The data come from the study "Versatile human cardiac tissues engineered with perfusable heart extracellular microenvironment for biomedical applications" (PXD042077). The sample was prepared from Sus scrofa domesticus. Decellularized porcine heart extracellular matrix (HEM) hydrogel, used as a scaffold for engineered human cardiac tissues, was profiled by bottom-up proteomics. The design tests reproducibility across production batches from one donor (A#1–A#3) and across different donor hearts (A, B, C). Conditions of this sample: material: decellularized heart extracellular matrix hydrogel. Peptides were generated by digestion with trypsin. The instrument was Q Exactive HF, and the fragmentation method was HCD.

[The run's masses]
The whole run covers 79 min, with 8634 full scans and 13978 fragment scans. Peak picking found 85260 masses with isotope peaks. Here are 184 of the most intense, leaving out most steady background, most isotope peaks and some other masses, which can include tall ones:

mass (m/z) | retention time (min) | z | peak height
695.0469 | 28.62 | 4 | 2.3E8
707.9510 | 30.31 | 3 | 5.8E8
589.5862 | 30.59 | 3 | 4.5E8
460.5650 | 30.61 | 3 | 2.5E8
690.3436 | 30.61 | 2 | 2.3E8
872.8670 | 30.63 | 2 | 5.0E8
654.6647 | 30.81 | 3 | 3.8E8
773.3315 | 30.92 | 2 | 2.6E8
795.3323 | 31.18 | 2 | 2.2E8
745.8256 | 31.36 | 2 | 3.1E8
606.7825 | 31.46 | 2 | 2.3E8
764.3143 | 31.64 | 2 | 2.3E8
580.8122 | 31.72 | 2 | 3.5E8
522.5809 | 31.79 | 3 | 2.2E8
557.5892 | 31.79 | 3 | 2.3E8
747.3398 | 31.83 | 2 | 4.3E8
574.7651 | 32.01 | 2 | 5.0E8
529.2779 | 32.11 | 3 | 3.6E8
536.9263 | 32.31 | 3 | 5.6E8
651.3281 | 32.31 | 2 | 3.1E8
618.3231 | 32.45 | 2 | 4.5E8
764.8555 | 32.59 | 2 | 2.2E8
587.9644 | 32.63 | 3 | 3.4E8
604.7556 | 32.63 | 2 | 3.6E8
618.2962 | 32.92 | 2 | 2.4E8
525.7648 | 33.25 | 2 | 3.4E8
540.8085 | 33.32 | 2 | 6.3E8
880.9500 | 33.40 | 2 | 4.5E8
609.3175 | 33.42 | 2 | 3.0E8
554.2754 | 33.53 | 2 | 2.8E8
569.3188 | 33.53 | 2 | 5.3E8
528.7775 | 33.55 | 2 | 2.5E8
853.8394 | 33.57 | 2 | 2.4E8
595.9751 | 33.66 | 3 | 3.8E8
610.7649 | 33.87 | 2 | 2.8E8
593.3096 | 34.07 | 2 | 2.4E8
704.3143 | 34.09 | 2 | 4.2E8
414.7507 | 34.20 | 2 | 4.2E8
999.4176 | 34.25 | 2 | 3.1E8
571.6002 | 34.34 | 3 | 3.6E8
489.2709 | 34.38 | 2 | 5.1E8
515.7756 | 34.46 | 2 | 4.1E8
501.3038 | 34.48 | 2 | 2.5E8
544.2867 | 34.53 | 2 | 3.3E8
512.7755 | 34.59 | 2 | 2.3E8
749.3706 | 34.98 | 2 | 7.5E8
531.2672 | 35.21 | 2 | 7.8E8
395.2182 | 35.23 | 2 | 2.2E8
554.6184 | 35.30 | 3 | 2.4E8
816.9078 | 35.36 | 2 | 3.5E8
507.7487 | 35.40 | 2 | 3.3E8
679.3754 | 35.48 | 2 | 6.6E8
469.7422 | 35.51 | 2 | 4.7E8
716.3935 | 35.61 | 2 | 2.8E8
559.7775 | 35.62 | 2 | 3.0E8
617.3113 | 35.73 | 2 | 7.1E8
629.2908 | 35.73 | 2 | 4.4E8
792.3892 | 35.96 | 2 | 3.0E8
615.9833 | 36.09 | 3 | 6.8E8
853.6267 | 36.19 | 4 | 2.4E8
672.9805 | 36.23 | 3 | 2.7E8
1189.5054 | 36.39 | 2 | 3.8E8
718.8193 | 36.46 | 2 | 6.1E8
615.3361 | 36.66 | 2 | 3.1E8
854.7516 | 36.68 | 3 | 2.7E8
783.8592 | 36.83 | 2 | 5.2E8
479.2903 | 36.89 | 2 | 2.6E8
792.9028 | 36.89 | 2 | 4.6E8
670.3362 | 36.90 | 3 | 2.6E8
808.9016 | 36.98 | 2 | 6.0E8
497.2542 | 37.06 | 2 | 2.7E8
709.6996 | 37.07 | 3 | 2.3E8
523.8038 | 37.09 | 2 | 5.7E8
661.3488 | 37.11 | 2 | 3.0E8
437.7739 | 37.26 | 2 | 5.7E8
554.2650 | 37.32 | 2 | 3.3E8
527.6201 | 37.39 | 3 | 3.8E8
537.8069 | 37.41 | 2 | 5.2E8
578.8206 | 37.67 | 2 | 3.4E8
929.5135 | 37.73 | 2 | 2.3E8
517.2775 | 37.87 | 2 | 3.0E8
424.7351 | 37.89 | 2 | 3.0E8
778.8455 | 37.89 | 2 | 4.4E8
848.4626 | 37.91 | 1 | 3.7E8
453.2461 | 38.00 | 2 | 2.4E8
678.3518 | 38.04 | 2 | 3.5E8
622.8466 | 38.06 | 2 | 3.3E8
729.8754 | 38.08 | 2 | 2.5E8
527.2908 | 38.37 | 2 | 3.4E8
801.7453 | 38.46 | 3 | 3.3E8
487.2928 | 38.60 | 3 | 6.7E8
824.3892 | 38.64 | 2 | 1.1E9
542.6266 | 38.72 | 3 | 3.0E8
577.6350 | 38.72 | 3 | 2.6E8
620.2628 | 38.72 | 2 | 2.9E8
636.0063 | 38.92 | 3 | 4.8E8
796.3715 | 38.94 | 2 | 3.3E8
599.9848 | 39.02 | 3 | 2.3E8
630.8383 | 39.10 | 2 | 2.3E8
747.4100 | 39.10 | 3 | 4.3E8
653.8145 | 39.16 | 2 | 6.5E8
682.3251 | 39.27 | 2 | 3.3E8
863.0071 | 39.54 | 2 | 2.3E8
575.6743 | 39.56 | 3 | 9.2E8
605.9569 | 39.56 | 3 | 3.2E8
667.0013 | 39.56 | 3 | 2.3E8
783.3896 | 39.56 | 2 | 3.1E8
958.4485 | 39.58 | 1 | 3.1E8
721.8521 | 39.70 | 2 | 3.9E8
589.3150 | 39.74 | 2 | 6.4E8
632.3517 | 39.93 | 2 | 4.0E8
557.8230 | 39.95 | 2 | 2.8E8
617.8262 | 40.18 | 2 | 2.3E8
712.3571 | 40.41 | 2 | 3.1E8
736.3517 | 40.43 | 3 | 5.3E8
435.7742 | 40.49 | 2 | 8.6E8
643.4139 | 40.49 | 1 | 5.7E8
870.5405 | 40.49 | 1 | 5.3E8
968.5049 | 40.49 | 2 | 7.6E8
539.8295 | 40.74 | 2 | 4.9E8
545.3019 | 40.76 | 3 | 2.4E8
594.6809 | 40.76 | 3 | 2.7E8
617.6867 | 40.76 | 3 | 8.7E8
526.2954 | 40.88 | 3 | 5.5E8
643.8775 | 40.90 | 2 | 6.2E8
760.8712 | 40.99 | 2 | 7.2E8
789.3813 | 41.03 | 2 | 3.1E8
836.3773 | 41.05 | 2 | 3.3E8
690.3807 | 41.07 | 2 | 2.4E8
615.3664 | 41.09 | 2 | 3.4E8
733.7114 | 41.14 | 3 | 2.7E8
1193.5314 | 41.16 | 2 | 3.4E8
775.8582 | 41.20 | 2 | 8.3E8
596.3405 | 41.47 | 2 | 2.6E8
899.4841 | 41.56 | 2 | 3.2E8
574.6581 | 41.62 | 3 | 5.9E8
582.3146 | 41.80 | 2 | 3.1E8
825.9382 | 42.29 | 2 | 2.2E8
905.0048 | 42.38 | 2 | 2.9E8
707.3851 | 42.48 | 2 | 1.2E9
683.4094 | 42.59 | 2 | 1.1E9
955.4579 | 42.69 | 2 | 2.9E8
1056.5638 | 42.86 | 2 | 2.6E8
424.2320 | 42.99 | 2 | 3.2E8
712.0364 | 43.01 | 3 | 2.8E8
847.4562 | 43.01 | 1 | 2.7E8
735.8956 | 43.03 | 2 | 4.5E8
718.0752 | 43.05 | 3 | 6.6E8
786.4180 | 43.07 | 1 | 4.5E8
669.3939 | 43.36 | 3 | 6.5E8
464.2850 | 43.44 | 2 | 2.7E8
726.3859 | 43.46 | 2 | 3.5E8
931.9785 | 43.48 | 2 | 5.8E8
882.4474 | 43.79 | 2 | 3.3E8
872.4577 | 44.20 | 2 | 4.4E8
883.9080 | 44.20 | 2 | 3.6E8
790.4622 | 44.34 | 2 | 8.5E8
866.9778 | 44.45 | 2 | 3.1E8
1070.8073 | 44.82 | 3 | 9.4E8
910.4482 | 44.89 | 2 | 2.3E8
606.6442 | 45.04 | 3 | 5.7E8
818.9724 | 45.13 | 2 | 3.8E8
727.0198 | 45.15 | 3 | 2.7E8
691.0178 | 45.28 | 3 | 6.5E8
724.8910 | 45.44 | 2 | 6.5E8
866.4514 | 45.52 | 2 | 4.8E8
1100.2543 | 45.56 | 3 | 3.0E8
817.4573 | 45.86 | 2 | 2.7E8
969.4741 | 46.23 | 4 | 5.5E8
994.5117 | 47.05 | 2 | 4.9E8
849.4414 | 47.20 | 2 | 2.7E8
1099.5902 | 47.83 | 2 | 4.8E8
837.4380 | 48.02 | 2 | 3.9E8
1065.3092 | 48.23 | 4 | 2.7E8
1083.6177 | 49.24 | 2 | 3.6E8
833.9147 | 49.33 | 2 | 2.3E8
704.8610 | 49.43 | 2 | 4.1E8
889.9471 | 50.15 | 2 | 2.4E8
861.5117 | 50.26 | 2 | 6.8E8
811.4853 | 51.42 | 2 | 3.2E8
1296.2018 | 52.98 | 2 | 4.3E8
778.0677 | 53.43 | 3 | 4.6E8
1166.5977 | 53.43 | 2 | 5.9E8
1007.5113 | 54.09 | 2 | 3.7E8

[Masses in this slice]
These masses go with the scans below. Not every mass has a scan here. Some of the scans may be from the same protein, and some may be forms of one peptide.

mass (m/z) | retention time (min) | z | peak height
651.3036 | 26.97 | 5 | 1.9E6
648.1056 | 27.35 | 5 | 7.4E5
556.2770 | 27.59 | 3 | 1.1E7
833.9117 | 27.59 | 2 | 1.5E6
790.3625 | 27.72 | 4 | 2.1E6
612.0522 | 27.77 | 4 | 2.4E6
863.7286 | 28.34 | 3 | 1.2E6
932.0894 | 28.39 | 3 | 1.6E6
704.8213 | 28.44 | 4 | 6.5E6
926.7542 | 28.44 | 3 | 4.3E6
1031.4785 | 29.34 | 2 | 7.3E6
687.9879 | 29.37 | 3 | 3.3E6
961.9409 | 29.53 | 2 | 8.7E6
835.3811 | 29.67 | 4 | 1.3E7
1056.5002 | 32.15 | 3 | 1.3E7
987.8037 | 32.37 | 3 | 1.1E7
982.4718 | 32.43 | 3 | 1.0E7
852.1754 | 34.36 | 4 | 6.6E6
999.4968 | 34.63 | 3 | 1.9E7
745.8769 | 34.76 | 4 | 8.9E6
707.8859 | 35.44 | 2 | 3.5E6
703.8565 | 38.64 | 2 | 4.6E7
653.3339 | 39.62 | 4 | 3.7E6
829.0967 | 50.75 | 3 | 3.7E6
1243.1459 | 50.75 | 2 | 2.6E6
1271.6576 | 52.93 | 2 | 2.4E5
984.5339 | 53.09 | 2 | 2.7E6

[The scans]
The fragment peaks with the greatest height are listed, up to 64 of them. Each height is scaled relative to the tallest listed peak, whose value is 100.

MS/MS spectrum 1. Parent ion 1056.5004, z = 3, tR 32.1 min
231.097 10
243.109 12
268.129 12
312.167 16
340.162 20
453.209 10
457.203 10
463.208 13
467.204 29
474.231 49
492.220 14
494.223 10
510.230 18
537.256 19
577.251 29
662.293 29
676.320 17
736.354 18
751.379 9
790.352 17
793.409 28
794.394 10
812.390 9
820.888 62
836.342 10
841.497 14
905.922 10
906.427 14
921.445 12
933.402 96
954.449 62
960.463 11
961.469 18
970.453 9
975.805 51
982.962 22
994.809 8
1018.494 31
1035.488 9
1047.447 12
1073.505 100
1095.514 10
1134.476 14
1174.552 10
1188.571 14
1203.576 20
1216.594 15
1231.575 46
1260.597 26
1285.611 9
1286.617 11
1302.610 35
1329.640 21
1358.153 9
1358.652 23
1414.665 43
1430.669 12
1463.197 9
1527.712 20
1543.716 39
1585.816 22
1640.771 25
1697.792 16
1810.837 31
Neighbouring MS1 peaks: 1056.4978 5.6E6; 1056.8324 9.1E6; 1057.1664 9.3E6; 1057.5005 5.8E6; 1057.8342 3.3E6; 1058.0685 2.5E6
Ion assignments: y4 = 474.231 | y6 = 662.293 | y7 = 790.352 | y9 = 960.463 | y10 = 1073.505 | y10^2 = 537.256 | y11 = 1174.552 | y12 = 1231.575 | y13 = 1302.610 | y15 = 1430.669 | y16 = 1543.716 | y17 = 1640.771 | y17^2 = 820.888 | y18 = 1697.792 | y19 = 1810.837 | y19^2 = 905.922 | y20^2 = 954.449 | y21^2 = 982.962 | y24^2 = 1095.514 | y27^2 = 1216.594 | y29^2 = 1329.640 | y30^2 = 1358.153 | y31^2 = 1414.665 | y32^2 = 1463.197 | y33^3 = 994.809 | b4 = 243.109 | b5 = 340.162 | b6 = 453.209 | b7 = 510.230 | b13 = 1035.488 | b15 = 1203.576 | b16 = 1260.597 | b19 = 1527.712 | y4-NH3 = 457.203 | b7-H2O = 492.220 | a5 = 312.167 | internal-GPP[+15.9949] = 268.129 | internal-PP[+15.9949]GPE = 494.223 | y19^2 M+1 = 906.427 | y30^2 M+1 = 1358.652
Leading candidate: GGAGPP[+15.9949]GPEGGKGPAGPP[+15.9949]GPP[+15.9949]GAAGTP[+15.9949]GLQGMP[+15.9949]GER, 75%

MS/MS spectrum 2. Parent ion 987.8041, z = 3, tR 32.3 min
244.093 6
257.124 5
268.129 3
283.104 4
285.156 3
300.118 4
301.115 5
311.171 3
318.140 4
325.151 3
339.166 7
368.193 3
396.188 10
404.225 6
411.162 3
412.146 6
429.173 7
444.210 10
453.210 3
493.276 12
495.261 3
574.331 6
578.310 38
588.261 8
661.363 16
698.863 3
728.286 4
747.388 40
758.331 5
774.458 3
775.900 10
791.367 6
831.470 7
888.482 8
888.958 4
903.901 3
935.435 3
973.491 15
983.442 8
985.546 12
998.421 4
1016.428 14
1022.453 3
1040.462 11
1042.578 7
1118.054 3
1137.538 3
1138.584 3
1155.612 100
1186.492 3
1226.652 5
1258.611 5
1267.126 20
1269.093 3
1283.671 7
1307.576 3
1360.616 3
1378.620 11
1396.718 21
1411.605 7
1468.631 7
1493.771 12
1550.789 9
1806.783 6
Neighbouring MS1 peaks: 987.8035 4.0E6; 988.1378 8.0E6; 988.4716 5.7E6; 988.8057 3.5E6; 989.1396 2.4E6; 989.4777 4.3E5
Ion assignments: y4 = 404.225 | y6 = 574.331 | y7 = 661.363 | y9 = 831.470 | y10 = 888.482 | y11 = 985.546 | y11^2 = 493.276 | y13 = 1155.612 | y13^2 = 578.310 | y14 = 1226.652 | y15 = 1283.671 | y16 = 1396.718 | y16^2 = 698.863 | y17 = 1493.771 | y17^2 = 747.388 | y18 = 1550.789 | y18^2 = 775.900 | y28^2 = 1267.126 | b3 = 244.093 | b4 = 301.115 | b5 = 429.173 | b8 = 728.286 | b15 = 1411.605 | b16 = 1468.631 | b20 = 1806.783 | b20^2 = 903.901 | y13-NH3 = 1138.584 | y28-NH3^2 = 1258.611 | b4-H2O = 283.104 | b5-H2O = 411.162 | b5-NH3 = 412.146 | internal-AGQ = 257.124 | internal-GPP[+15.9949] = 268.129 | internal-P[+15.9949]GE = 300.118 | internal-GPP[+15.9949]G = 325.151 | internal-PP[+15.9949]GA = 339.166 | internal-P[+15.9949]QGP = 396.188
Leading candidate: GDAGQP[+15.9949]GEKGSP[+15.9949]GP[+15.9949]QGPP[+15.9949]GAP[+15.9949]GPGGISGITGAR, 70%

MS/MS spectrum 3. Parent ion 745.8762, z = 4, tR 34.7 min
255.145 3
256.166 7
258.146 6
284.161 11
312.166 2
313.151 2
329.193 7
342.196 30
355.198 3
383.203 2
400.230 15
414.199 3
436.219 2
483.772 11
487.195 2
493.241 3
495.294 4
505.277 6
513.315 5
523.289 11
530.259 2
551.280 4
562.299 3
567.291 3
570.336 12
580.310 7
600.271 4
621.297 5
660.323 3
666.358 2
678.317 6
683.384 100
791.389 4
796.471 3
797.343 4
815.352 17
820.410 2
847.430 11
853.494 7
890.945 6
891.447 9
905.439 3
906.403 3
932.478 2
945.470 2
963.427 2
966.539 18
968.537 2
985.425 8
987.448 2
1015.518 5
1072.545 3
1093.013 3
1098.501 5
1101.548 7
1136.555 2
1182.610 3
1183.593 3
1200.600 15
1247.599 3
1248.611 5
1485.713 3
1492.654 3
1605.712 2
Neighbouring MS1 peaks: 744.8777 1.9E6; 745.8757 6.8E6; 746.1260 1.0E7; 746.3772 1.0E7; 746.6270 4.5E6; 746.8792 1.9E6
Ion assignments: y3 = 329.193 | y4 = 400.230 | y5 = 513.315 | y6 = 570.336 | y7 = 683.384 | y7^2 = 342.196 | y8 = 796.471 | y9 = 853.494 | y10 = 966.539 | y10^2 = 483.772 | y19^2 = 890.945 | b4 = 313.151 | b6 = 523.289 | b7 = 580.310 | b10 = 847.430 | b12 = 1015.518 | b13 = 1072.545 | b14 = 1200.600 | b25^2 = 1093.013 | y2-NH3 = 255.145 | y3-NH3 = 312.166 | y4-NH3 = 383.203 | y7-NH3 = 666.358 | b6-H2O = 505.277 | b7-H2O = 562.299 | a6 = 495.294 | internal-P[+15.9949]GL = 284.161 | internal-AP[+15.9949]GL = 355.198 | internal-P[+15.9949]GDK = 414.199 | internal-PP[+15.9949]GPA = 436.219 | internal-PP[+15.9949]GPAG = 493.241 | y19^2 M+1 = 891.447
Leading candidate: GPTGPIGPP[+15.9949]GPAGQP[+15.9949]GDKGESGAP[+15.9949]GLP[+15.9949]GIAGPR, 70%

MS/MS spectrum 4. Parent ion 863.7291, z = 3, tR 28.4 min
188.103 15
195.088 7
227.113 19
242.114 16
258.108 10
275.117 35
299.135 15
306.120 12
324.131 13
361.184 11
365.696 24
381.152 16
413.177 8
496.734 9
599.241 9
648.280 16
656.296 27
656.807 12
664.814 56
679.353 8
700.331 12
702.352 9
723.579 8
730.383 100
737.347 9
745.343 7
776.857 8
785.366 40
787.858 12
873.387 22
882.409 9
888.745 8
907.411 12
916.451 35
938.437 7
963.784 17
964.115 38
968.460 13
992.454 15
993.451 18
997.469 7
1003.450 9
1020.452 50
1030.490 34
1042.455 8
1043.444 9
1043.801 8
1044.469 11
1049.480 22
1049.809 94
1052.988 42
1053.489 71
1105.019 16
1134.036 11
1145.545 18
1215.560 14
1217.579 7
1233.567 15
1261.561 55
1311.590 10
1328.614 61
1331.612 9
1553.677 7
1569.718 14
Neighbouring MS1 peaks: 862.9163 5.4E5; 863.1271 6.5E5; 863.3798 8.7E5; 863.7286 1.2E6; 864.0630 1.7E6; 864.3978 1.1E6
Ion assignments: y3 = 361.184 | y7 = 730.383 | y7^2 = 365.696 | y9 = 916.451 | y10 = 1030.490 | y12 = 1215.560 | y13 = 1328.614 | y13^2 = 664.814 | y14^2 = 700.331 | y16 = 1569.718 | y16^2 = 785.366 | y23^2 = 1105.019 | b3 = 324.131 | b4 = 381.152 | b7 = 648.280 | b10 = 873.387 | b11 = 1020.452 | b14 = 1261.561 | y13-NH3 = 1311.590 | y13-NH3^2 = 656.296 | y16-NH3^2 = 776.857 | b3-H2O = 306.120 | a11 = 992.454 | a14 = 1233.567 | internal-HG = 195.088 | internal-P[+15.9949]GA = 242.114 | internal-P[+15.9949]GQ = 299.135 | internal-P[+15.9949]GQN = 413.177 | internal-P[+15.9949]GQNGE = 599.241 | a11 M+1 = 993.451
Leading candidate: GEHGPP[+15.9949]GPAGFP[+15.9949]GAP[+15.9949]GQNGEP[+15.9949]GAKGER, 35%

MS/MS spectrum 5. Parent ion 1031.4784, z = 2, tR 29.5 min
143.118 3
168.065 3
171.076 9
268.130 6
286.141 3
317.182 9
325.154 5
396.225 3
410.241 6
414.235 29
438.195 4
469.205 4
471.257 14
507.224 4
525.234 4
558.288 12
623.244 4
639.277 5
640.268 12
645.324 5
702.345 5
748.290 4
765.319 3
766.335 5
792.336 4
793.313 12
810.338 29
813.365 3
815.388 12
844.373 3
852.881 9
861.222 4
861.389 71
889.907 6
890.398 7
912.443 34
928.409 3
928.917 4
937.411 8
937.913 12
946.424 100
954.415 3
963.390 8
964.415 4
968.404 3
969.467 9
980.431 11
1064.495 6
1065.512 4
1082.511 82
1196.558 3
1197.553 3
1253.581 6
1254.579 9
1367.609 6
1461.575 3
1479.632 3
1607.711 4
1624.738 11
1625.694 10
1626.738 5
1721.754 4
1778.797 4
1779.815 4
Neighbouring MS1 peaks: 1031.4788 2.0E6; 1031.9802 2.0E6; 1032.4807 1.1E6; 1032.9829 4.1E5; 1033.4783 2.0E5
Ion assignments: y3 = 317.182 | y4 = 414.235 | y5 = 471.257 | y6 = 558.288 | y7 = 645.324 | y8 = 702.345 | y9 = 815.388 | y10 = 912.443 | y11 = 969.467 | y12 = 1082.511 | y13 = 1196.558 | y14 = 1253.581 | y15 = 1367.609 | y18 = 1624.738 | y19 = 1721.754 | y19^2 = 861.389 | y20 = 1778.797 | y20^2 = 889.907 | y21^2 = 946.424 | b11 = 980.431 | y4-H2O = 396.225 | y12-H2O = 1064.495 | y18-NH3 = 1607.711 | y19-NH3^2 = 852.881 | y21-H2O^2 = 937.411 | y21-NH3^2 = 937.913 | a2 = 143.118 | internal-P[+15.9949]G = 171.076 | internal-P[+15.9949]GP = 268.130 | internal-GPP[+15.9949]G = 325.154 | internal-P[+15.9949]GPP[+15.9949]G = 438.195 | internal-PP[+15.9949]GSN = 469.205 | internal-P[+15.9949]GPP[+15.9949]GS = 525.234 | y13 M+1 = 1197.553 | y14 M+1 = 1254.579 | y20 M+1 = 1779.815
Leading candidate: GLP[+15.9949]GPP[+15.9949]GSNGNP[+15.9949]GPP[+15.9949]GSSGPP[+15.9949]GK, 75%

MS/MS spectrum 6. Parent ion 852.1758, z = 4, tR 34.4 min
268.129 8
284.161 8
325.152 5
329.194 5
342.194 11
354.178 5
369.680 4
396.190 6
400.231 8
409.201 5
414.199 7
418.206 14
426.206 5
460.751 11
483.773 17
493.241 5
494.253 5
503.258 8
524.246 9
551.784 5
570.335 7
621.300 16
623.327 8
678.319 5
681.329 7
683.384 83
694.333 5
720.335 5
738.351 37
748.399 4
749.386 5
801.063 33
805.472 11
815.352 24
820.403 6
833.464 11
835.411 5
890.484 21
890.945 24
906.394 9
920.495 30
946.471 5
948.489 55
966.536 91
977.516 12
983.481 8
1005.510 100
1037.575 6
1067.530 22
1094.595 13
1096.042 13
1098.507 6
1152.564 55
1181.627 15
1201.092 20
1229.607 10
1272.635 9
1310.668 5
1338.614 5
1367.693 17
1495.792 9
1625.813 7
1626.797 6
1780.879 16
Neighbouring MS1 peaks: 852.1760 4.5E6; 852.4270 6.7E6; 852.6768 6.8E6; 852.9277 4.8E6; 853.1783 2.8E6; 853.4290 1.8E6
Ion assignments: y3 = 329.194 | y4 = 400.231 | y6 = 570.335 | y7 = 683.384 | y7^2 = 342.194 | y10 = 966.536 | y10^2 = 483.773 | y11 = 1037.575 | y12 = 1094.595 | y13 = 1181.627 | y14 = 1310.668 | y15 = 1367.693 | y16 = 1495.792 | y16^2 = 748.399 | y19 = 1780.879 | y19^2 = 890.945 | y21^2 = 983.481 | y23^2 = 1067.530 | y24^2 = 1096.042 | y25^2 = 1152.564 | y26^2 = 1201.092 | y26^3 = 801.063 | y27^2 = 1229.607 | b4 = 426.206 | b7 = 681.329 | b8 = 738.351 | b8^2 = 369.680 | b9 = 835.411 | b9^2 = 418.206 | b10 = 948.489 | b11 = 1005.510 | b11^2 = 503.258 | b12^2 = 551.784 | b14 = 1272.635 | b18 = 1625.813 | y20-NH3^2 = 946.471 | b8-H2O = 720.335 | b9-H2O^2 = 409.201 | b11-H2O^2 = 494.253 | a10 = 920.495 | a11 = 977.516 | internal-GPP[+15.9949] = 268.129 | internal-P[+15.9949]GL = 284.161 | internal-GPP[+15.9949]G = 325.152 | internal-PAGQ = 354.178 | internal-P[+15.9949]GPAG = 396.190 | internal-P[+15.9949]GDK = 414.199 | internal-PP[+15.9949]GPAG = 493.241 | internal-P[+15.9949]GPAGQ = 524.246
Leading candidate: DGPRGPTGPIGPP[+15.9949]GPAGQP[+15.9949]GDKGESGAP[+15.9949]GLP[+15.9949]GIAGPR, 75%

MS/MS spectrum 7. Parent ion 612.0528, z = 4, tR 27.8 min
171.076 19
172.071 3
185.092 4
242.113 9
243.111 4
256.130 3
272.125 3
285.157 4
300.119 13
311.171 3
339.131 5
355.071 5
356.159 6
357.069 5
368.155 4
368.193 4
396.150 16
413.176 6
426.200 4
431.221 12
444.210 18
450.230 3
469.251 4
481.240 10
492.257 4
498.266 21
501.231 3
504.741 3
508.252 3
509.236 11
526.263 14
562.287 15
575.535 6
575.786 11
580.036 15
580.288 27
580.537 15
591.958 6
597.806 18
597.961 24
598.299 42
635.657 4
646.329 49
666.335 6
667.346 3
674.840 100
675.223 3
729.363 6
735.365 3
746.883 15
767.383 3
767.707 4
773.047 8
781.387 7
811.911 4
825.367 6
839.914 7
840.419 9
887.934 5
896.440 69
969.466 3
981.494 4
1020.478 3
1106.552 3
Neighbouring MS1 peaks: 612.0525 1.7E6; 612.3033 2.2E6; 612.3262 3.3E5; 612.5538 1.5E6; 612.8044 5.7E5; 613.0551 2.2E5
Ion assignments: y7 = 667.346 | y9 = 781.387 | y10^2 = 469.251 | y12^2 = 562.287 | y13^2 = 597.806 | y16^2 = 746.883 | y18^2 = 839.914 | y19^2 = 896.440 | y19^3 = 597.961 | y20^3 = 635.657 | y21^2 = 981.494 | y24^3 = 735.365 | y25^3 = 773.047 | y25^4 = 580.036 | b3 = 242.113 | y19-NH3^2 = 887.934 | internal-GAN = 243.111 | internal-NGL = 285.157 | internal-P[+15.9949]GE = 300.119 | internal-P[+15.9949]GAN = 356.159 | internal-P[+15.9949]GANG = 413.176 | internal-P[+15.9949]GANGL = 526.263 | y25^4 M+1 = 580.288 | y25^4 M+2 = 580.537 | y19^3 M+1 = 598.299 | y18^2 M+1 = 840.419
Leading candidate: GAP[+15.9949]GANGLP[+15.9949]GEKGP[+15.9949]AGERGGP[+15.9949]GPAGPR, 35%

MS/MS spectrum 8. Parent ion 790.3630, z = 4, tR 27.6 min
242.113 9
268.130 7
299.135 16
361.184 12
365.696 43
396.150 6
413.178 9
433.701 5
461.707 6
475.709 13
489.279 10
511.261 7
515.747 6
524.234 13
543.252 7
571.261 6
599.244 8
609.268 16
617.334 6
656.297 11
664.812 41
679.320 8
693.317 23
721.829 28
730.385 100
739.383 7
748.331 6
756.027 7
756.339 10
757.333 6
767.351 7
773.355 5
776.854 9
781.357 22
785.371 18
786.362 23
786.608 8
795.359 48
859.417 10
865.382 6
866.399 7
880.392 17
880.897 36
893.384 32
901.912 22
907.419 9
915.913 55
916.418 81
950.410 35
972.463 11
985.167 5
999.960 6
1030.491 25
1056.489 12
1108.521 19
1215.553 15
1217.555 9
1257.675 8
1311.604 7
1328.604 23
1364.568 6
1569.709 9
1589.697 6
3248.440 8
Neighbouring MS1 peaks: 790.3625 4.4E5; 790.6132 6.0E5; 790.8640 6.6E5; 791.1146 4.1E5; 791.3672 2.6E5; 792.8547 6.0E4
Ion assignments: y3 = 361.184 | y4 = 489.279 | y6 = 617.334 | y7 = 730.385 | y7^2 = 365.696 | y8 = 859.417 | y10 = 1030.491 | y10^2 = 515.747 | y12 = 1215.553 | y13 = 1328.604 | y13^2 = 664.812 | y16 = 1569.709 | y16^2 = 785.371 | y21^2 = 999.960 | y22^2 = 1056.489 | y24^3 = 756.027 | b8 = 756.339 | b9 = 893.384 | b10 = 950.410 | b10^2 = 475.709 | b11^2 = 524.234 | b13^2 = 609.268 | b15^2 = 693.317 | b16^2 = 721.829 | b17 = 1589.697 | b17^2 = 795.359 | b19^2 = 880.392 | b20^2 = 915.913 | b24^3 = 748.331 | b25^3 = 767.351 | y11-NH3^2 = 571.261 | y13-NH3 = 1311.604 | y13-NH3^2 = 656.297 | y16-NH3^2 = 776.854 | b5-H2O = 396.150 | b17-H2O^2 = 786.362 | internal-P[+15.9949]GA = 242.113 | internal-GPP[+15.9949] = 268.130 | internal-P[+15.9949]GQ = 299.135 | internal-P[+15.9949]GQN = 413.178 | internal-P[+15.9949]GQNGE = 599.244 | b20^2 M+1 = 916.418
Leading candidate: GGP[+15.9949]GERGEHGPP[+15.9949]GPAGFP[+15.9949]GAP[+15.9949]GQNGEP[+15.9949]GAKGER, 65%

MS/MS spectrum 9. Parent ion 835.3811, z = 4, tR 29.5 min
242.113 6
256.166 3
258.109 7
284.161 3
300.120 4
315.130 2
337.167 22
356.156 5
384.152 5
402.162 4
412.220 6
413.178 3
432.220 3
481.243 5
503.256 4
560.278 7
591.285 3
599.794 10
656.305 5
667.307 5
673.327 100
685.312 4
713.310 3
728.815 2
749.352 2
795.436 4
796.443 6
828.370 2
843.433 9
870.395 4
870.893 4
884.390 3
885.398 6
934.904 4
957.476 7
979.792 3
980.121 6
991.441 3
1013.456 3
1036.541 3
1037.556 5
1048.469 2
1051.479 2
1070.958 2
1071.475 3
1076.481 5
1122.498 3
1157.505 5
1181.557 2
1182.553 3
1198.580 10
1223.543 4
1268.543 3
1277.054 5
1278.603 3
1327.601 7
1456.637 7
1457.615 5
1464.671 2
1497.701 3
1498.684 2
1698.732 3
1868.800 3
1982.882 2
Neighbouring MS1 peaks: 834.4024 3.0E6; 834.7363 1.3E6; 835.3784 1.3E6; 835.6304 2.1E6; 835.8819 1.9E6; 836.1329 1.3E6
Ion assignments: y4 = 432.220 | y5 = 503.256 | y6 = 560.278 | y7 = 673.327 | y7^2 = 337.167 | y9 = 843.433 | y10 = 957.476 | y13 = 1198.580 | y13^2 = 599.794 | y16 = 1497.701 | y16^2 = 749.352 | y28^3 = 885.398 | y31^3 = 979.792 | y34^3 = 1051.479 | b3 = 258.109 | b4 = 315.130 | b5 = 402.162 | b8 = 685.312 | b23^2 = 1070.958 | b28^2 = 1277.054 | y7-NH3 = 656.305 | y13-NH3 = 1181.557 | y13-NH3^2 = 591.285 | b5-H2O = 384.152 | b8-H2O = 667.307 | b28-NH3^2 = 1268.543 | internal-P[+15.9949]GA = 242.113 | internal-P[+15.9949]GI = 284.161 | internal-P[+15.9949]GE = 300.120 | internal-P[+15.9949]GAN = 356.156 | internal-P[+15.9949]GP[+15.9949]K = 412.220 | internal-P[+15.9949]GANG = 413.178 | y31^3 M+1 = 980.121 | y13-NH3 M+1 = 1182.553
Leading candidate: GEAGSP[+15.9949]GIP[+15.9949]GP[+15.9949]KGEDGKDGSP[+15.9949]GEP[+15.9949]GANGLP[+15.9949]GAAGER, 40%

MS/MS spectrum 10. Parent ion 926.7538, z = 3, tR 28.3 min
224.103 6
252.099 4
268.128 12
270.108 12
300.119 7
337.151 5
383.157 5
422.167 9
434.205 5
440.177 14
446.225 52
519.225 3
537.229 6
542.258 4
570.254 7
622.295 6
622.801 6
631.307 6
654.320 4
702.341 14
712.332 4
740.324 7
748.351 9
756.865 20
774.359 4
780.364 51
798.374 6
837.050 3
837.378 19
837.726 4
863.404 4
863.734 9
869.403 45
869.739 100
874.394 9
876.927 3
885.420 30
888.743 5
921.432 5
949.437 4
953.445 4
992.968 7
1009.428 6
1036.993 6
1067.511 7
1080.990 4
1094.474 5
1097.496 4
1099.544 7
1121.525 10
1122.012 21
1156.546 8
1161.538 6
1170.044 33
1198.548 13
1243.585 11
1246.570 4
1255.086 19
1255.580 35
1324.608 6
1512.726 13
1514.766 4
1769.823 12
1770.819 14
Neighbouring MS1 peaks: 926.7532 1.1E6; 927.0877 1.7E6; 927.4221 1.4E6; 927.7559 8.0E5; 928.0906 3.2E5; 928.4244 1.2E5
Ion assignments: y4 = 446.225 | y6 = 631.307 | y7 = 702.341 | y9 = 874.394 | y11 = 1099.544 | y12 = 1156.546 | y13 = 1243.585 | y13^2 = 622.295 | y16 = 1512.726 | y16^2 = 756.865 | y19 = 1769.823 | y19^2 = 885.420 | y21^2 = 949.437 | y22^2 = 992.968 | y25^2 = 1121.525 | y26^2 = 1170.044 | y27^2 = 1198.548 | y28^2 = 1255.086 | y28^3 = 837.050 | y29^3 = 869.403 | b3 = 270.108 | b4 = 383.157 | b5 = 440.177 | b6 = 537.229 | b12 = 1009.428 | y16-NH3^2 = 748.351 | y26-NH3^2 = 1161.538 | y28-NH3^2 = 1246.570 | b3-H2O = 252.099 | b5-H2O = 422.167 | b6-H2O = 519.225 | b26-NH3^2 = 1094.474 | internal-GPP[+15.9949] = 268.128 | internal-P[+15.9949]GE = 300.119 | y13^2 M+1 = 622.801 | y29^3 M+1 = 869.739 | y28^2 M+1 = 1255.580 | y19 M+1 = 1770.819
Leading candidate: DGPP[+15.9949]GPP[+15.9949]GSSGAP[+15.9949]GSP[+15.9949]GVSGPKGDAGQP[+15.9949]GEK, 75%

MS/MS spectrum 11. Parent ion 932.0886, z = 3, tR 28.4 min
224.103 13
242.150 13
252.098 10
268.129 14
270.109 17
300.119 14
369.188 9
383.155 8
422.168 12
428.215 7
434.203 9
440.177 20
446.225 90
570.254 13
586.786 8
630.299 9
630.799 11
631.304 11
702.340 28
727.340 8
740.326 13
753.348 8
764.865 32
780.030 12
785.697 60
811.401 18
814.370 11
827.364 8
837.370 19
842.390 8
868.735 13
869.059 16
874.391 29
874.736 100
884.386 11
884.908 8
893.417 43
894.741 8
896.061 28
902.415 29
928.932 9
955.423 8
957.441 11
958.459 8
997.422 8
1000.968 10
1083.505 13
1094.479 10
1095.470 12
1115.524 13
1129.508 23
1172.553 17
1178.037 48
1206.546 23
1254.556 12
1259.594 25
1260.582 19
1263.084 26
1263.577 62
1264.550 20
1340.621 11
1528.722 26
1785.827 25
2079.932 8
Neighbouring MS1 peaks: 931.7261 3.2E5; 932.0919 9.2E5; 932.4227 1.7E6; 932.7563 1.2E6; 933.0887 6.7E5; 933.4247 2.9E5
Ion assignments: y4 = 446.225 | y6 = 631.304 | y7 = 702.340 | y9 = 874.391 | y11 = 1115.524 | y12 = 1172.553 | y12^2 = 586.786 | y13 = 1259.594 | y13^2 = 630.299 | y16 = 1528.722 | y16^2 = 764.865 | y19 = 1785.827 | y19^2 = 893.417 | y20^2 = 928.932 | y21^2 = 957.441 | y22^2 = 1000.968 | y25^2 = 1129.508 | y26^2 = 1178.037 | y27^2 = 1206.546 | y28^2 = 1263.084 | y29^3 = 874.736 | b3 = 270.109 | b4 = 383.155 | b5 = 440.177 | y4-H2O = 428.215 | y19-NH3^2 = 884.908 | y28-NH3^2 = 1254.556 | b3-H2O = 252.098 | b5-H2O = 422.168 | internal-P[+15.9949]K = 242.150 | internal-GPP[+15.9949] = 268.129 | internal-P[+15.9949]GE = 300.119 | y13^2 M+1 = 630.799 | y28^2 M+1 = 1263.577
Leading candidate: DGPP[+15.9949]GPP[+15.9949]GSSGAP[+15.9949]GSP[+15.9949]GVSGP[+15.9949]KGDAGQP[+15.9949]GEK, 75%

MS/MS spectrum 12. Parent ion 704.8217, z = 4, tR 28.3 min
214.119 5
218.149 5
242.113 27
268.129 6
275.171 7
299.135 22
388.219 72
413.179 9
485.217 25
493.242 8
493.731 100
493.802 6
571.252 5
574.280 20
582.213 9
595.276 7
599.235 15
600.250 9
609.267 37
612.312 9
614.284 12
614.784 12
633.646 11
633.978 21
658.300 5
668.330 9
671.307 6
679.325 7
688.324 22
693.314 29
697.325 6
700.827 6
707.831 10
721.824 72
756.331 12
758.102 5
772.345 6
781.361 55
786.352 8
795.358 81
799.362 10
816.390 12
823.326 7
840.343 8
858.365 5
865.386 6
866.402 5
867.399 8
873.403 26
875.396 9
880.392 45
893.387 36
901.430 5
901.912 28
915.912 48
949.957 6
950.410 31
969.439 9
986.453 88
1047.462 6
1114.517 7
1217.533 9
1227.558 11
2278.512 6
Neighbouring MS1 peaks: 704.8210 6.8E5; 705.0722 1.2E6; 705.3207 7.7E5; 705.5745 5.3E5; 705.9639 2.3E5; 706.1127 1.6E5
Ion assignments: y2 = 218.149 | y3 = 275.171 | y4 = 388.219 | y6 = 574.280 | y7 = 688.324 | y8 = 816.390 | y9 = 873.403 | y10 = 986.453 | y10^2 = 493.731 | y12 = 1114.517 | y13 = 1227.558 | y13^2 = 614.284 | b8 = 756.331 | b9 = 893.387 | b10 = 950.410 | b11 = 1047.462 | b13 = 1217.533 | b13^2 = 609.267 | b15^2 = 693.314 | b16^2 = 721.824 | b17^2 = 795.358 | b19^2 = 880.392 | b20^2 = 915.912 | y7-NH3 = 671.307 | y8-NH3 = 799.362 | y10-NH3 = 969.439 | y10-NH3^2 = 485.217 | b17-H2O^2 = 786.352 | a9 = 865.386 | internal-P[+15.9949]GA = 242.113 | internal-GPP[+15.9949] = 268.129 | internal-P[+15.9949]GQ = 299.135 | internal-P[+15.9949]GQN = 413.179 | internal-PP[+15.9949]GPAG = 493.242 | y13^2 M+1 = 614.784
Leading candidate: GGP[+15.9949]GERGEHGPP[+15.9949]GPAGFP[+15.9949]GAP[+15.9949]GQNGEP[+15.9949]GAK, 65%

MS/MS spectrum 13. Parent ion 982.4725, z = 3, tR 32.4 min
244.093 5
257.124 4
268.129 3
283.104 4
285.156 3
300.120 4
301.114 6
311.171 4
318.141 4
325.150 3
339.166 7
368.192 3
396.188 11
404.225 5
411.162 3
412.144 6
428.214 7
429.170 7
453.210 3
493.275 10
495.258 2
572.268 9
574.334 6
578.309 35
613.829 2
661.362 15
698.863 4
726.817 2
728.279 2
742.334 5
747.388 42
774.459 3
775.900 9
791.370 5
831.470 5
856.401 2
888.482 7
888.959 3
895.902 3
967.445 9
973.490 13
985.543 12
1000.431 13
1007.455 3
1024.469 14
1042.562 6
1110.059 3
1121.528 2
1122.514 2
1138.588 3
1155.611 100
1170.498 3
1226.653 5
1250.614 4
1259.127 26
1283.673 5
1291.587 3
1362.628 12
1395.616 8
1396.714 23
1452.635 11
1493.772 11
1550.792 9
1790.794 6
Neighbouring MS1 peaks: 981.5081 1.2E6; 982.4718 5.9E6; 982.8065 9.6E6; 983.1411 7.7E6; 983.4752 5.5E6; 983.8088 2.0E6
Ion assignments: y4 = 404.225 | y6 = 574.334 | y7 = 661.362 | y9 = 831.470 | y10 = 888.482 | y11 = 985.543 | y11^2 = 493.275 | y12 = 1042.562 | y13 = 1155.611 | y13^2 = 578.309 | y14 = 1226.653 | y14^2 = 613.829 | y15 = 1283.673 | y16 = 1396.714 | y16^2 = 698.863 | y17 = 1493.772 | y17^2 = 747.388 | y18 = 1550.792 | y18^2 = 775.900 | y22^2 = 973.490 | y28^2 = 1259.127 | b3 = 244.093 | b4 = 301.114 | b5 = 429.170 | b8 = 728.279 | b11 = 1000.431 | b13 = 1170.498 | b15 = 1395.616 | b16 = 1452.635 | b16^2 = 726.817 | b20 = 1790.794 | b20^2 = 895.902 | y13-NH3 = 1138.588 | y28-NH3^2 = 1250.614 | b4-H2O = 283.104 | b5-H2O = 411.162 | b5-NH3 = 412.144 | internal-AGQ = 257.124 | internal-P[+15.9949]GP = 268.129 | internal-P[+15.9949]GE = 300.120 | internal-GPP[+15.9949]G = 325.150 | internal-PP[+15.9949]GA = 339.166 | internal-P[+15.9949]GPQ = 396.188 | internal-P[+15.9949]GEK = 428.214 | internal-P[+15.9949]GPQG = 453.210 | internal-P[+15.9949]GPGGI = 495.258 | internal-P[+15.9949]GEKGS = 572.268
Leading candidate: GDAGQP[+15.9949]GEKGSP[+15.9949]GPQGPP[+15.9949]GAP[+15.9949]GPGGISGITGAR, 70%

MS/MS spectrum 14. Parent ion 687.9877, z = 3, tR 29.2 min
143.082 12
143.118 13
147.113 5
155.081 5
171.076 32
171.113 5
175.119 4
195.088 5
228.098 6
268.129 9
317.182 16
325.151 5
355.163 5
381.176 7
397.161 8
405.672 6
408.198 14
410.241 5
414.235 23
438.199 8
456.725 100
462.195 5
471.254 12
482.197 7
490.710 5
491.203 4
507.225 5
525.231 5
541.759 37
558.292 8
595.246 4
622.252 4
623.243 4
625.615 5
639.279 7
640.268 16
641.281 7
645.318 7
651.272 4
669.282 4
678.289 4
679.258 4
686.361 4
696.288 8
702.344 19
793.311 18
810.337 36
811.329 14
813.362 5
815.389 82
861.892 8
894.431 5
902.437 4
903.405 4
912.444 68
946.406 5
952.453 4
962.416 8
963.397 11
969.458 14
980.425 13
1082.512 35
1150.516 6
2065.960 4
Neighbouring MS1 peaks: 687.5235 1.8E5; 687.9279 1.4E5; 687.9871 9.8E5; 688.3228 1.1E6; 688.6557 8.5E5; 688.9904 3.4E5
Ion assignments: y1 = 147.113 | y3 = 317.182 | y4 = 414.235 | y5 = 471.254 | y6 = 558.292 | y7 = 645.318 | y8 = 702.344 | y9 = 815.389 | y9^2 = 408.198 | y10 = 912.444 | y10^2 = 456.725 | y11 = 969.458 | y12 = 1082.512 | y12^2 = 541.759 | b2 = 171.113 | b13 = 1150.516 | y10-H2O = 894.431 | a2 = 143.118 | internal-P[+15.9949]G-CO = 143.082 | internal-GP = 155.081 | internal-P[+15.9949]G = 171.076 | internal-NP[+15.9949] = 228.098 | internal-P[+15.9949]GP = 268.129 | internal-GPP[+15.9949]G = 325.151 | internal-PP[+15.9949]GS = 355.163 | internal-P[+15.9949]GPP[+15.9949] = 381.176 | internal-P[+15.9949]GPP[+15.9949]G = 438.199 | internal-P[+15.9949]GPP[+15.9949]GS = 525.231
Leading candidate: GLP[+15.9949]GPP[+15.9949]GSNGNP[+15.9949]GPP[+15.9949]GSSGPP[+15.9949]GK, 65%

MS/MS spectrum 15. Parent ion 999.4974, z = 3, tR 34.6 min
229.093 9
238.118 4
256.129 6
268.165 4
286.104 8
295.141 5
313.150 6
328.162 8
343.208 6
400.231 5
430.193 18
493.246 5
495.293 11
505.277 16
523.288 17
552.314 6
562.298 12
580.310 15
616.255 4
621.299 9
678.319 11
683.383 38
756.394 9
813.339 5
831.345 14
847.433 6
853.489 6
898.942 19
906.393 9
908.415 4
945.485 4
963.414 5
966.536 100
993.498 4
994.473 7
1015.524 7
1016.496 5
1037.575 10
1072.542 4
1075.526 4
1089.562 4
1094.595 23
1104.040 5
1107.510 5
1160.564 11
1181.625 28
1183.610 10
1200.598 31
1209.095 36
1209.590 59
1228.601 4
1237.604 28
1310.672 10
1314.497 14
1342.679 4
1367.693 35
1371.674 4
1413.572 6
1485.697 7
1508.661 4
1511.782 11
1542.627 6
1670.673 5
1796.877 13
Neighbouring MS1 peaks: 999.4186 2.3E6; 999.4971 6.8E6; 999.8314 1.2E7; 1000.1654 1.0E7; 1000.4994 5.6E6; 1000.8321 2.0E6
Ion assignments: nothing assigned
Leading candidate: unknown

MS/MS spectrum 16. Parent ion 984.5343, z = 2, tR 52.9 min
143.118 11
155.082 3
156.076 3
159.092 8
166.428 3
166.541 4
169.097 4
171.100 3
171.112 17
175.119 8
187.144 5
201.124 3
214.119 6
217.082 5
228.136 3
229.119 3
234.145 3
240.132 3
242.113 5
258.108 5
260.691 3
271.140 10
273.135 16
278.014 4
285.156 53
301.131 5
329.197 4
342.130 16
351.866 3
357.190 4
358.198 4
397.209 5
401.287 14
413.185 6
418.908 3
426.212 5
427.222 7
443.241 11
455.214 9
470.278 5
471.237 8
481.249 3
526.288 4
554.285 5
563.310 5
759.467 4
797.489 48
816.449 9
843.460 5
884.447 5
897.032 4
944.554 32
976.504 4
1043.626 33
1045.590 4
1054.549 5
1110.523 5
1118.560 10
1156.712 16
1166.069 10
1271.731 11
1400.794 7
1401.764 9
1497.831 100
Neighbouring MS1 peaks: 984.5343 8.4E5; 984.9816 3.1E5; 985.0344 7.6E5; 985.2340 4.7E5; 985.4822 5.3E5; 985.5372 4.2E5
Ion assignments: y1 = 175.119 | y3 = 401.287 | y7 = 797.489 | y8 = 944.554 | y9 = 1043.626 | y10 = 1156.712 | y11 = 1271.731 | y12 = 1400.794 | y13 = 1497.831 | b2 = 171.112 | b3 = 285.156 | b4 = 471.237 | a2 = 143.118 | a4 = 443.241 | internal-PA = 169.097 | internal-DI-CO = 201.124 | internal-VN = 214.119 | internal-DI = 229.119 | internal-NW-CO = 273.135 | internal-NW = 301.131 | internal-PED = 342.130 | internal-PALD = 397.209 | internal-WPE = 413.185 | internal-PEDI = 455.214 | internal-PEDIV = 554.285 | immonium W = 159.092
Leading candidate: AVNWPEDIVFPALDILR, 99%

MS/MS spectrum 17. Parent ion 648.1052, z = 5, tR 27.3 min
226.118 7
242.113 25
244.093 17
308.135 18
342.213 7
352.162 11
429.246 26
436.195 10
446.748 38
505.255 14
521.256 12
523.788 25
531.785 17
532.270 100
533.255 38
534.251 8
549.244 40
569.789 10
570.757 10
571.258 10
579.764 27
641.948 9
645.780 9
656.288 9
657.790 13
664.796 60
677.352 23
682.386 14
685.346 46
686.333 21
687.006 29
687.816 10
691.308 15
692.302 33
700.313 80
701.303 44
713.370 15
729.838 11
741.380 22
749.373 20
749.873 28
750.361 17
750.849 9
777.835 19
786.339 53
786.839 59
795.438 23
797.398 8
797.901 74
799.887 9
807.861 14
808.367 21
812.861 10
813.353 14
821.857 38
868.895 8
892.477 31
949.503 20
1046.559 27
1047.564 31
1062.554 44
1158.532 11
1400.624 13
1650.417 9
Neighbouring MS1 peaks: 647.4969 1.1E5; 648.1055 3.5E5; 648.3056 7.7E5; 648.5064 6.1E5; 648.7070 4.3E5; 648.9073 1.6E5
Ion assignments: y5 = 429.246 | y8 = 682.386 | y9 = 795.438 | y10^2 = 446.748 | y11 = 949.503 | y12 = 1062.554 | y12^2 = 531.785 | y15^2 = 685.346 | y17^2 = 749.373 | y18^2 = 797.901 | y18^3 = 532.270 | b3 = 244.093 | b14^2 = 657.790 | b15^2 = 701.303 | b17^2 = 786.339 | b18^2 = 821.857 | b15-H2O^2 = 692.302 | internal-GAP = 226.118 | internal-GAP[+15.9949] = 242.113 | internal-P[+15.9949]GH = 308.135 | y17^2 M+1 = 749.873 | b17^2 M+1 = 786.839
Leading candidate: DGAP[+15.9949]GSKGDRGENGSP[+15.9949]GAPGAP[+15.9949]GHP[+15.9949]GPP[+15.9949]GPVGPAGK, 20%; DGAP[+15.9949]GSKGDRGENGSP[+15.9949]GAP[+15.9949]GAPGHP[+15.9949]GPP[+15.9949]GPVGPAGK, 10%
Same sequence; the site is what is uncertain.

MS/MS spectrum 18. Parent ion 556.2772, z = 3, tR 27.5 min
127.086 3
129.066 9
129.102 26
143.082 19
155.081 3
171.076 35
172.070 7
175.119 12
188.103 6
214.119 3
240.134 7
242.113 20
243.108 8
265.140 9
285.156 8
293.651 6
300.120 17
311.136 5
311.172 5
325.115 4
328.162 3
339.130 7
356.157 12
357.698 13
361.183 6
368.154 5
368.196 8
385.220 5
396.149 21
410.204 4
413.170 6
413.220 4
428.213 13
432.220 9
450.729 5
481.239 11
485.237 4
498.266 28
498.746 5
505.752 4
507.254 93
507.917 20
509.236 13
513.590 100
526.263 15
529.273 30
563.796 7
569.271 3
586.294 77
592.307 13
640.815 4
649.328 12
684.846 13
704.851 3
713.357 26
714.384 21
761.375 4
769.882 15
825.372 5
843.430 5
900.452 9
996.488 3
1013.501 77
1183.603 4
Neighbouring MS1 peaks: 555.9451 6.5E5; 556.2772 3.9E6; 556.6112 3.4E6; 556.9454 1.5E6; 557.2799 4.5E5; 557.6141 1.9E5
Ion assignments: y1 = 175.119 | y3 = 361.183 | y4 = 432.220 | y5 = 529.273 | y5^2 = 265.140 | y6 = 586.294 | y6^2 = 293.651 | y7 = 714.384 | y7^2 = 357.698 | y8 = 843.430 | y9 = 900.452 | y9^2 = 450.729 | y10 = 1013.501 | y10^2 = 507.254 | y11^2 = 563.796 | y12 = 1183.603 | y12^2 = 592.307 | y13^2 = 649.328 | y14^2 = 684.846 | y15^2 = 713.357 | y16^2 = 769.882 | y16^3 = 513.590 | b2 = 129.066 | b3 = 242.113 | y6-NH3 = 569.271 | y10-NH3^2 = 498.746 | y13-NH3^2 = 640.815 | y15-NH3^2 = 704.851 | y16-NH3^2 = 761.375 | a3 = 214.119 | internal-GP-CO = 127.086 | internal-P[+15.9949]G-CO = 143.082 | internal-GP = 155.081 | internal-P[+15.9949]G = 171.076 | internal-NG = 172.070 | internal-GAN = 243.108 | internal-NGL = 285.156 | internal-P[+15.9949]GE = 300.120 | internal-P[+15.9949]GAN = 356.157 | internal-P[+15.9949]GEK = 428.213 | internal-P[+15.9949]GEKG = 485.237 | internal-P[+15.9949]GANGL = 526.263
Leading candidate: GAP[+15.9949]GANGLP[+15.9949]GEKGPAGER, 90%

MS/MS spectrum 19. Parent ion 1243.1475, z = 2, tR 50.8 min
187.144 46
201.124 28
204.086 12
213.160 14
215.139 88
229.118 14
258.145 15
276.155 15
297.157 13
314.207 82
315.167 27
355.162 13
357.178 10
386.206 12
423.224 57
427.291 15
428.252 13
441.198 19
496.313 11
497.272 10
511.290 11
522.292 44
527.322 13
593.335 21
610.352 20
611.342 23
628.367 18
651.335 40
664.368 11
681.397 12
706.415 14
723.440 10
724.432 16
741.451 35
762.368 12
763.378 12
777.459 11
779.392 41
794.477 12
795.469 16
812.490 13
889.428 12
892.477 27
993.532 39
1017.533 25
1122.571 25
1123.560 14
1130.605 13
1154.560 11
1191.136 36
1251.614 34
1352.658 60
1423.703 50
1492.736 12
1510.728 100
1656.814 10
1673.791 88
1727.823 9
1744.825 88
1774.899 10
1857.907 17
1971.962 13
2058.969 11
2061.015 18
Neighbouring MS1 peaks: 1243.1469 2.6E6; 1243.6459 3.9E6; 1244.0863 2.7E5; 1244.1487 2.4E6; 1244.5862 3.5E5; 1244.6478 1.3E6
Ion assignments: y2 = 276.155 | y3 = 423.224 | y4 = 522.292 | y5 = 651.335 | y6 = 779.392 | y7 = 892.477 | y8 = 993.532 | y9 = 1122.571 | y10 = 1251.614 | y11 = 1352.658 | y12 = 1423.703 | y13 = 1510.728 | y14 = 1673.791 | y15 = 1744.825 | y16 = 1857.907 | y17 = 1971.962 | y18 = 2058.969 | b2 = 215.139 | b3 = 314.207 | b4 = 427.291 | b6 = 628.367 | b7 = 741.451 | b8 = 812.490 | y2-H2O = 258.145 | y6-NH3 = 762.368 | b5-H2O = 496.313 | b6-H2O = 610.352 | b6-NH3 = 611.342 | b7-H2O = 723.440 | b8-H2O = 794.477 | b8-NH3 = 795.469 | a2 = 187.144 | internal-LS = 201.124 | internal-LV = 213.160 | internal-EV = 229.118 | internal-LSN-H2O = 297.157 | internal-LSN = 315.167 | internal-QEV = 357.178 | internal-SNLA = 386.206 | internal-LSNL = 428.252
Leading candidate: TLVLSNLAYSATEETLQEVFEK, 90%

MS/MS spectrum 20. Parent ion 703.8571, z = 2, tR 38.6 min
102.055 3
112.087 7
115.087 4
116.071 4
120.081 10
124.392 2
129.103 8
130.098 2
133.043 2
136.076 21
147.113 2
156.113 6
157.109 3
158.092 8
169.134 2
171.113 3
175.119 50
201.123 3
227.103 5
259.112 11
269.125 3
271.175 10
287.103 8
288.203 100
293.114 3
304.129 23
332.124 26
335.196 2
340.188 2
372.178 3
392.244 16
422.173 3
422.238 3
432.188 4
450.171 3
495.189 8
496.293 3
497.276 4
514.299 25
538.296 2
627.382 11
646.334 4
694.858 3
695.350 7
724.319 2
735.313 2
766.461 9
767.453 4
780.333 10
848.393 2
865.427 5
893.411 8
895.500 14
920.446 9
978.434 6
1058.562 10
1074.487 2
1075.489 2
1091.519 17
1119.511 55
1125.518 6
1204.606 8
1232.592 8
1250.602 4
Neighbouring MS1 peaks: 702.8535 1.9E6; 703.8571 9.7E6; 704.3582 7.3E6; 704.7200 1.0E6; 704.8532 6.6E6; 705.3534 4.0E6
Ion assignments: nothing assigned
Leading candidate: not identified

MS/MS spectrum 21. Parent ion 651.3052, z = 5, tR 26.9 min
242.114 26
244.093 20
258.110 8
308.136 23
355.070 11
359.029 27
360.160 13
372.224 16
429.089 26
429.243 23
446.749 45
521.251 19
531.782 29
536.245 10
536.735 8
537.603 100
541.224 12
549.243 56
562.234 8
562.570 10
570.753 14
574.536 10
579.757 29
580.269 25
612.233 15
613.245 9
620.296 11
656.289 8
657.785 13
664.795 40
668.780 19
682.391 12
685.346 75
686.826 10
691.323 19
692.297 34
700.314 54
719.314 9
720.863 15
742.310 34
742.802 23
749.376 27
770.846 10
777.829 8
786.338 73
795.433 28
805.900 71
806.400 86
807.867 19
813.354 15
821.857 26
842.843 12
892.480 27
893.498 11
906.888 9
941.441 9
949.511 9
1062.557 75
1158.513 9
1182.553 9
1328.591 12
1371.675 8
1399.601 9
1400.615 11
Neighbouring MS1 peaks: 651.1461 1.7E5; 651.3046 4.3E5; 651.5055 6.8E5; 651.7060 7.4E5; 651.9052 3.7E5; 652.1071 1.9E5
Ion assignments: y4 = 372.224 | y5 = 429.243 | y8 = 682.391 | y9 = 795.433 | y10 = 892.480 | y10^2 = 446.749 | y11 = 949.511 | y12 = 1062.557 | y12^2 = 531.782 | y15^2 = 685.346 | y16^2 = 720.863 | y17^2 = 749.376 | y18^2 = 805.900 | y18^3 = 537.603 | b3 = 244.093 | b14^2 = 657.785 | b17^2 = 786.338 | b18^2 = 821.857 | b20^2 = 906.888 | b15-H2O^2 = 692.297 | b17-NH3^2 = 777.829 | internal-GAP[+15.9949] = 242.114 | internal-P[+15.9949]GS = 258.110 | internal-P[+15.9949]GH = 308.136 | internal-P[+15.9949]GAP[+15.9949]GH = 549.243 | y18^2 M+1 = 806.400
Leading candidate: DGAP[+15.9949]GSKGDRGENGSP[+15.9949]GAP[+15.9949]GAP[+15.9949]GHP[+15.9949]GPP[+15.9949]GPVGPAGK, 30%

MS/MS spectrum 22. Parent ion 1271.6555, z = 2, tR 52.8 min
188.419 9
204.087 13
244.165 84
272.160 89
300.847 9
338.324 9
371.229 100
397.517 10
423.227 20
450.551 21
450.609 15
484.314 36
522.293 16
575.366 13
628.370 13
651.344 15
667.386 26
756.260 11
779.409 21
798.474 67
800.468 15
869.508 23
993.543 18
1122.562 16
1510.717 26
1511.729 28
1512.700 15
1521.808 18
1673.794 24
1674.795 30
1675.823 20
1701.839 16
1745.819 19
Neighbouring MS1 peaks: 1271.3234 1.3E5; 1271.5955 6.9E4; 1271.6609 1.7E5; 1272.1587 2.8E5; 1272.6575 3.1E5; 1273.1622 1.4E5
Compared with scan 19, the neutral mass is about 57.02 Da heavier. Shared peaks include scan 19's y3, y4, y5, y8, y9, y13 and y14. Shifted by that mass: scan 19's b2 to 272.160, b3 to 371.229, b4 to 484.314, b7 to 798.474, b8 to 869.508.
Ion assignments: y3 = 423.227 | y4 = 522.293 | y5 = 651.344 | y8 = 993.543 | y9 = 1122.562 | y13 = 1510.717 | y14 = 1673.794 | b2 = 272.160 | b3 = 371.229 | b4 = 484.314 | b7 = 798.474 | b8 = 869.508 | b6-H2O = 667.386 | a2 = 244.165 | y13 M+1 = 1511.729 | y14 M+1 = 1674.795
Leading candidate: [+57.0215]-TLVLSNLAYSATEETLQEVFEK, 75%

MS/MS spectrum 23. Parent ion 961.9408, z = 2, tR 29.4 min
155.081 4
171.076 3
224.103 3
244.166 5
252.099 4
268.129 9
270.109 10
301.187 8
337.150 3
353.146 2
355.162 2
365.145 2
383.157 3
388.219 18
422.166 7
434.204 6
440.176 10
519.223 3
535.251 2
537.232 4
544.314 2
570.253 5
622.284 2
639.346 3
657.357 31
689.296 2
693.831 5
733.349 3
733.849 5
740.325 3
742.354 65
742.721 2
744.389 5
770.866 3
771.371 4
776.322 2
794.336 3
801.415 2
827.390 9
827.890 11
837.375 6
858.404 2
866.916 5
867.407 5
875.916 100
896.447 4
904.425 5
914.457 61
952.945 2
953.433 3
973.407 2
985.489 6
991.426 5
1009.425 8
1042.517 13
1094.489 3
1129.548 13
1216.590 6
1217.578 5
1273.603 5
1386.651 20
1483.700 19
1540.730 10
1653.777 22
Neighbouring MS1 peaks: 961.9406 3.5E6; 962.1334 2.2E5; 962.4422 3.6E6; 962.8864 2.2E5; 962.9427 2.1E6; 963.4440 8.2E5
Ion assignments: y2 = 244.166 | y3 = 301.187 | y4 = 388.219 | y6 = 544.314 | y7 = 657.357 | y8 = 744.389 | y9 = 801.415 | y10 = 914.457 | y11 = 985.489 | y12 = 1042.517 | y13 = 1129.548 | y14 = 1216.590 | y15 = 1273.603 | y16 = 1386.651 | y16^2 = 693.831 | y17 = 1483.700 | y17^2 = 742.354 | y18 = 1540.730 | y18^2 = 770.866 | y19 = 1653.777 | y19^2 = 827.390 | y20^2 = 875.916 | y21^2 = 904.425 | b3 = 270.109 | b4 = 383.157 | b5 = 440.176 | b6 = 537.232 | b9 = 794.336 | b12 = 1009.425 | y7-H2O = 639.346 | y10-H2O = 896.447 | y17-H2O^2 = 733.349 | y17-NH3^2 = 733.849 | y20-H2O^2 = 866.916 | y20-NH3^2 = 867.407 | b3-H2O = 252.099 | b4-H2O = 365.145 | b5-H2O = 422.166 | b6-H2O = 519.223 | b8-H2O = 689.296 | b9-H2O = 776.322 | a4 = 355.162 | parent-NH3^2 = 953.433 | internal-GP = 155.081 | internal-P[+15.9949]G = 171.076 | internal-GPP[+15.9949] = 268.129 | internal-PP[+15.9949]GPP[+15.9949]G = 535.251 | y18^2 M+1 = 771.371 | y19^2 M+1 = 827.890
Leading candidate: DGPP[+15.9949]GPP[+15.9949]GSSGAP[+15.9949]GSP[+15.9949]GVSGPK, 90%

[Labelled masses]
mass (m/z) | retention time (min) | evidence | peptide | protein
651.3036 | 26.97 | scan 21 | DGAP[+15.9949]GSKGDRGENGSP[+15.9949]GAP[+15.9949]GAP[+15.9949]GHP[+15.9949]GPP[+15.9949]GPVGPAGK (only a guess) | COL3A1, if the peptide is right
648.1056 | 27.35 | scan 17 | DGAP[+15.9949]GSKGDRGENGSP[+15.9949]GAPGAP[+15.9949]GHP[+15.9949]GPP[+15.9949]GPVGPAGK (only a guess) | COL3A1, if the peptide is right
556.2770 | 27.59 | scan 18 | GAP[+15.9949]GANGLP[+15.9949]GEKGPAGER | COL3A1
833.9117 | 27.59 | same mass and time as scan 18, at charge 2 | GAP[+15.9949]GANGLP[+15.9949]GEKGPAGER | COL3A1
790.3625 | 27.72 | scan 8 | GGP[+15.9949]GERGEHGPP[+15.9949]GPAGFP[+15.9949]GAP[+15.9949]GQNGEP[+15.9949]GAKGER (uncertain) | COL3A1, if the peptide is right
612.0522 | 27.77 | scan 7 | GAP[+15.9949]GANGLP[+15.9949]GEKGP[+15.9949]AGERGGP[+15.9949]GPAGPR (only a guess) | COL3A1, if the peptide is right
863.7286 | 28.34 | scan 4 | GEHGPP[+15.9949]GPAGFP[+15.9949]GAP[+15.9949]GQNGEP[+15.9949]GAKGER (only a guess) | COL3A1, if the peptide is right
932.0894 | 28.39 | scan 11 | DGPP[+15.9949]GPP[+15.9949]GSSGAP[+15.9949]GSP[+15.9949]GVSGP[+15.9949]KGDAGQP[+15.9949]GEK (uncertain) | COL3A1, if the peptide is right
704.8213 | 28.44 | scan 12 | GGP[+15.9949]GERGEHGPP[+15.9949]GPAGFP[+15.9949]GAP[+15.9949]GQNGEP[+15.9949]GAK (uncertain) | COL3A1, if the peptide is right
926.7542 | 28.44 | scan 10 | DGPP[+15.9949]GPP[+15.9949]GSSGAP[+15.9949]GSP[+15.9949]GVSGPKGDAGQP[+15.9949]GEK (uncertain) | COL3A1, if the peptide is right
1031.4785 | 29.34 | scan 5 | GLP[+15.9949]GPP[+15.9949]GSNGNP[+15.9949]GPP[+15.9949]GSSGPP[+15.9949]GK (uncertain) | COL3A1, if the peptide is right
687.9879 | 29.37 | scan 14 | GLP[+15.9949]GPP[+15.9949]GSNGNP[+15.9949]GPP[+15.9949]GSSGPP[+15.9949]GK (uncertain) | COL3A1, if the peptide is right
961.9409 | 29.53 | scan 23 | DGPP[+15.9949]GPP[+15.9949]GSSGAP[+15.9949]GSP[+15.9949]GVSGPK | COL3A1
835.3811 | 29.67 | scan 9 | GEAGSP[+15.9949]GIP[+15.9949]GP[+15.9949]KGEDGKDGSP[+15.9949]GEP[+15.9949]GANGLP[+15.9949]GAAGER (only a guess) | COL3A1, if the peptide is right
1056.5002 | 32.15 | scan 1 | GGAGPP[+15.9949]GPEGGKGPAGPP[+15.9949]GPP[+15.9949]GAAGTP[+15.9949]GLQGMP[+15.9949]GER (uncertain) | COL3A1, if the peptide is right
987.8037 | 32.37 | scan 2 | GDAGQP[+15.9949]GEKGSP[+15.9949]GP[+15.9949]QGPP[+15.9949]GAP[+15.9949]GPGGISGITGAR (uncertain) | COL3A1, if the peptide is right
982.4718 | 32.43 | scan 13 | GDAGQP[+15.9949]GEKGSP[+15.9949]GPQGPP[+15.9949]GAP[+15.9949]GPGGISGITGAR (uncertain) | COL3A1, if the peptide is right
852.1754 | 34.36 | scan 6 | DGPRGPTGPIGPP[+15.9949]GPAGQP[+15.9949]GDKGESGAP[+15.9949]GLP[+15.9949]GIAGPR (uncertain) | COL3A1, if the peptide is right
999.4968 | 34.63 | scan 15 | not assigned | -
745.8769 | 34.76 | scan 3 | GPTGPIGPP[+15.9949]GPAGQP[+15.9949]GDKGESGAP[+15.9949]GLP[+15.9949]GIAGPR (uncertain) | COL3A1, if the peptide is right
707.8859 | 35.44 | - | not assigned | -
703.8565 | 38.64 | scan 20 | not assigned | -
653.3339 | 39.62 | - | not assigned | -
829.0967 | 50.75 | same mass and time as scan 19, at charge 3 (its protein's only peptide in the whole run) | TLVLSNLAYSATEETLQEVFEK | Nucleolin (A0A480E602) (rests on one peptide)
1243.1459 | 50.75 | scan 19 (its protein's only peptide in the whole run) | TLVLSNLAYSATEETLQEVFEK | Nucleolin (A0A480E602) (rests on one peptide)
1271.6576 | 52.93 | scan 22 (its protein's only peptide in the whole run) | [+57.0215]-TLVLSNLAYSATEETLQEVFEK (uncertain) | Nucleolin (A0A480E602), if the peptide is right (rests on one peptide)
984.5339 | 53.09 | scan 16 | AVNWPEDIVFPALDILR | PLAA

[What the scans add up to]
- Scans 18 and 23: 2 peptides of Collagen type III alpha 1 chain (COL3A1, A0A8D2BLC3). These scans cover residues 498-515 and 908-929 of its 1471 residues. Scans 1, 2, 3, 4, 5, 6, 7, 8, 9, 10, 11, 12, 13, 14, 17 and 21 may belong here too.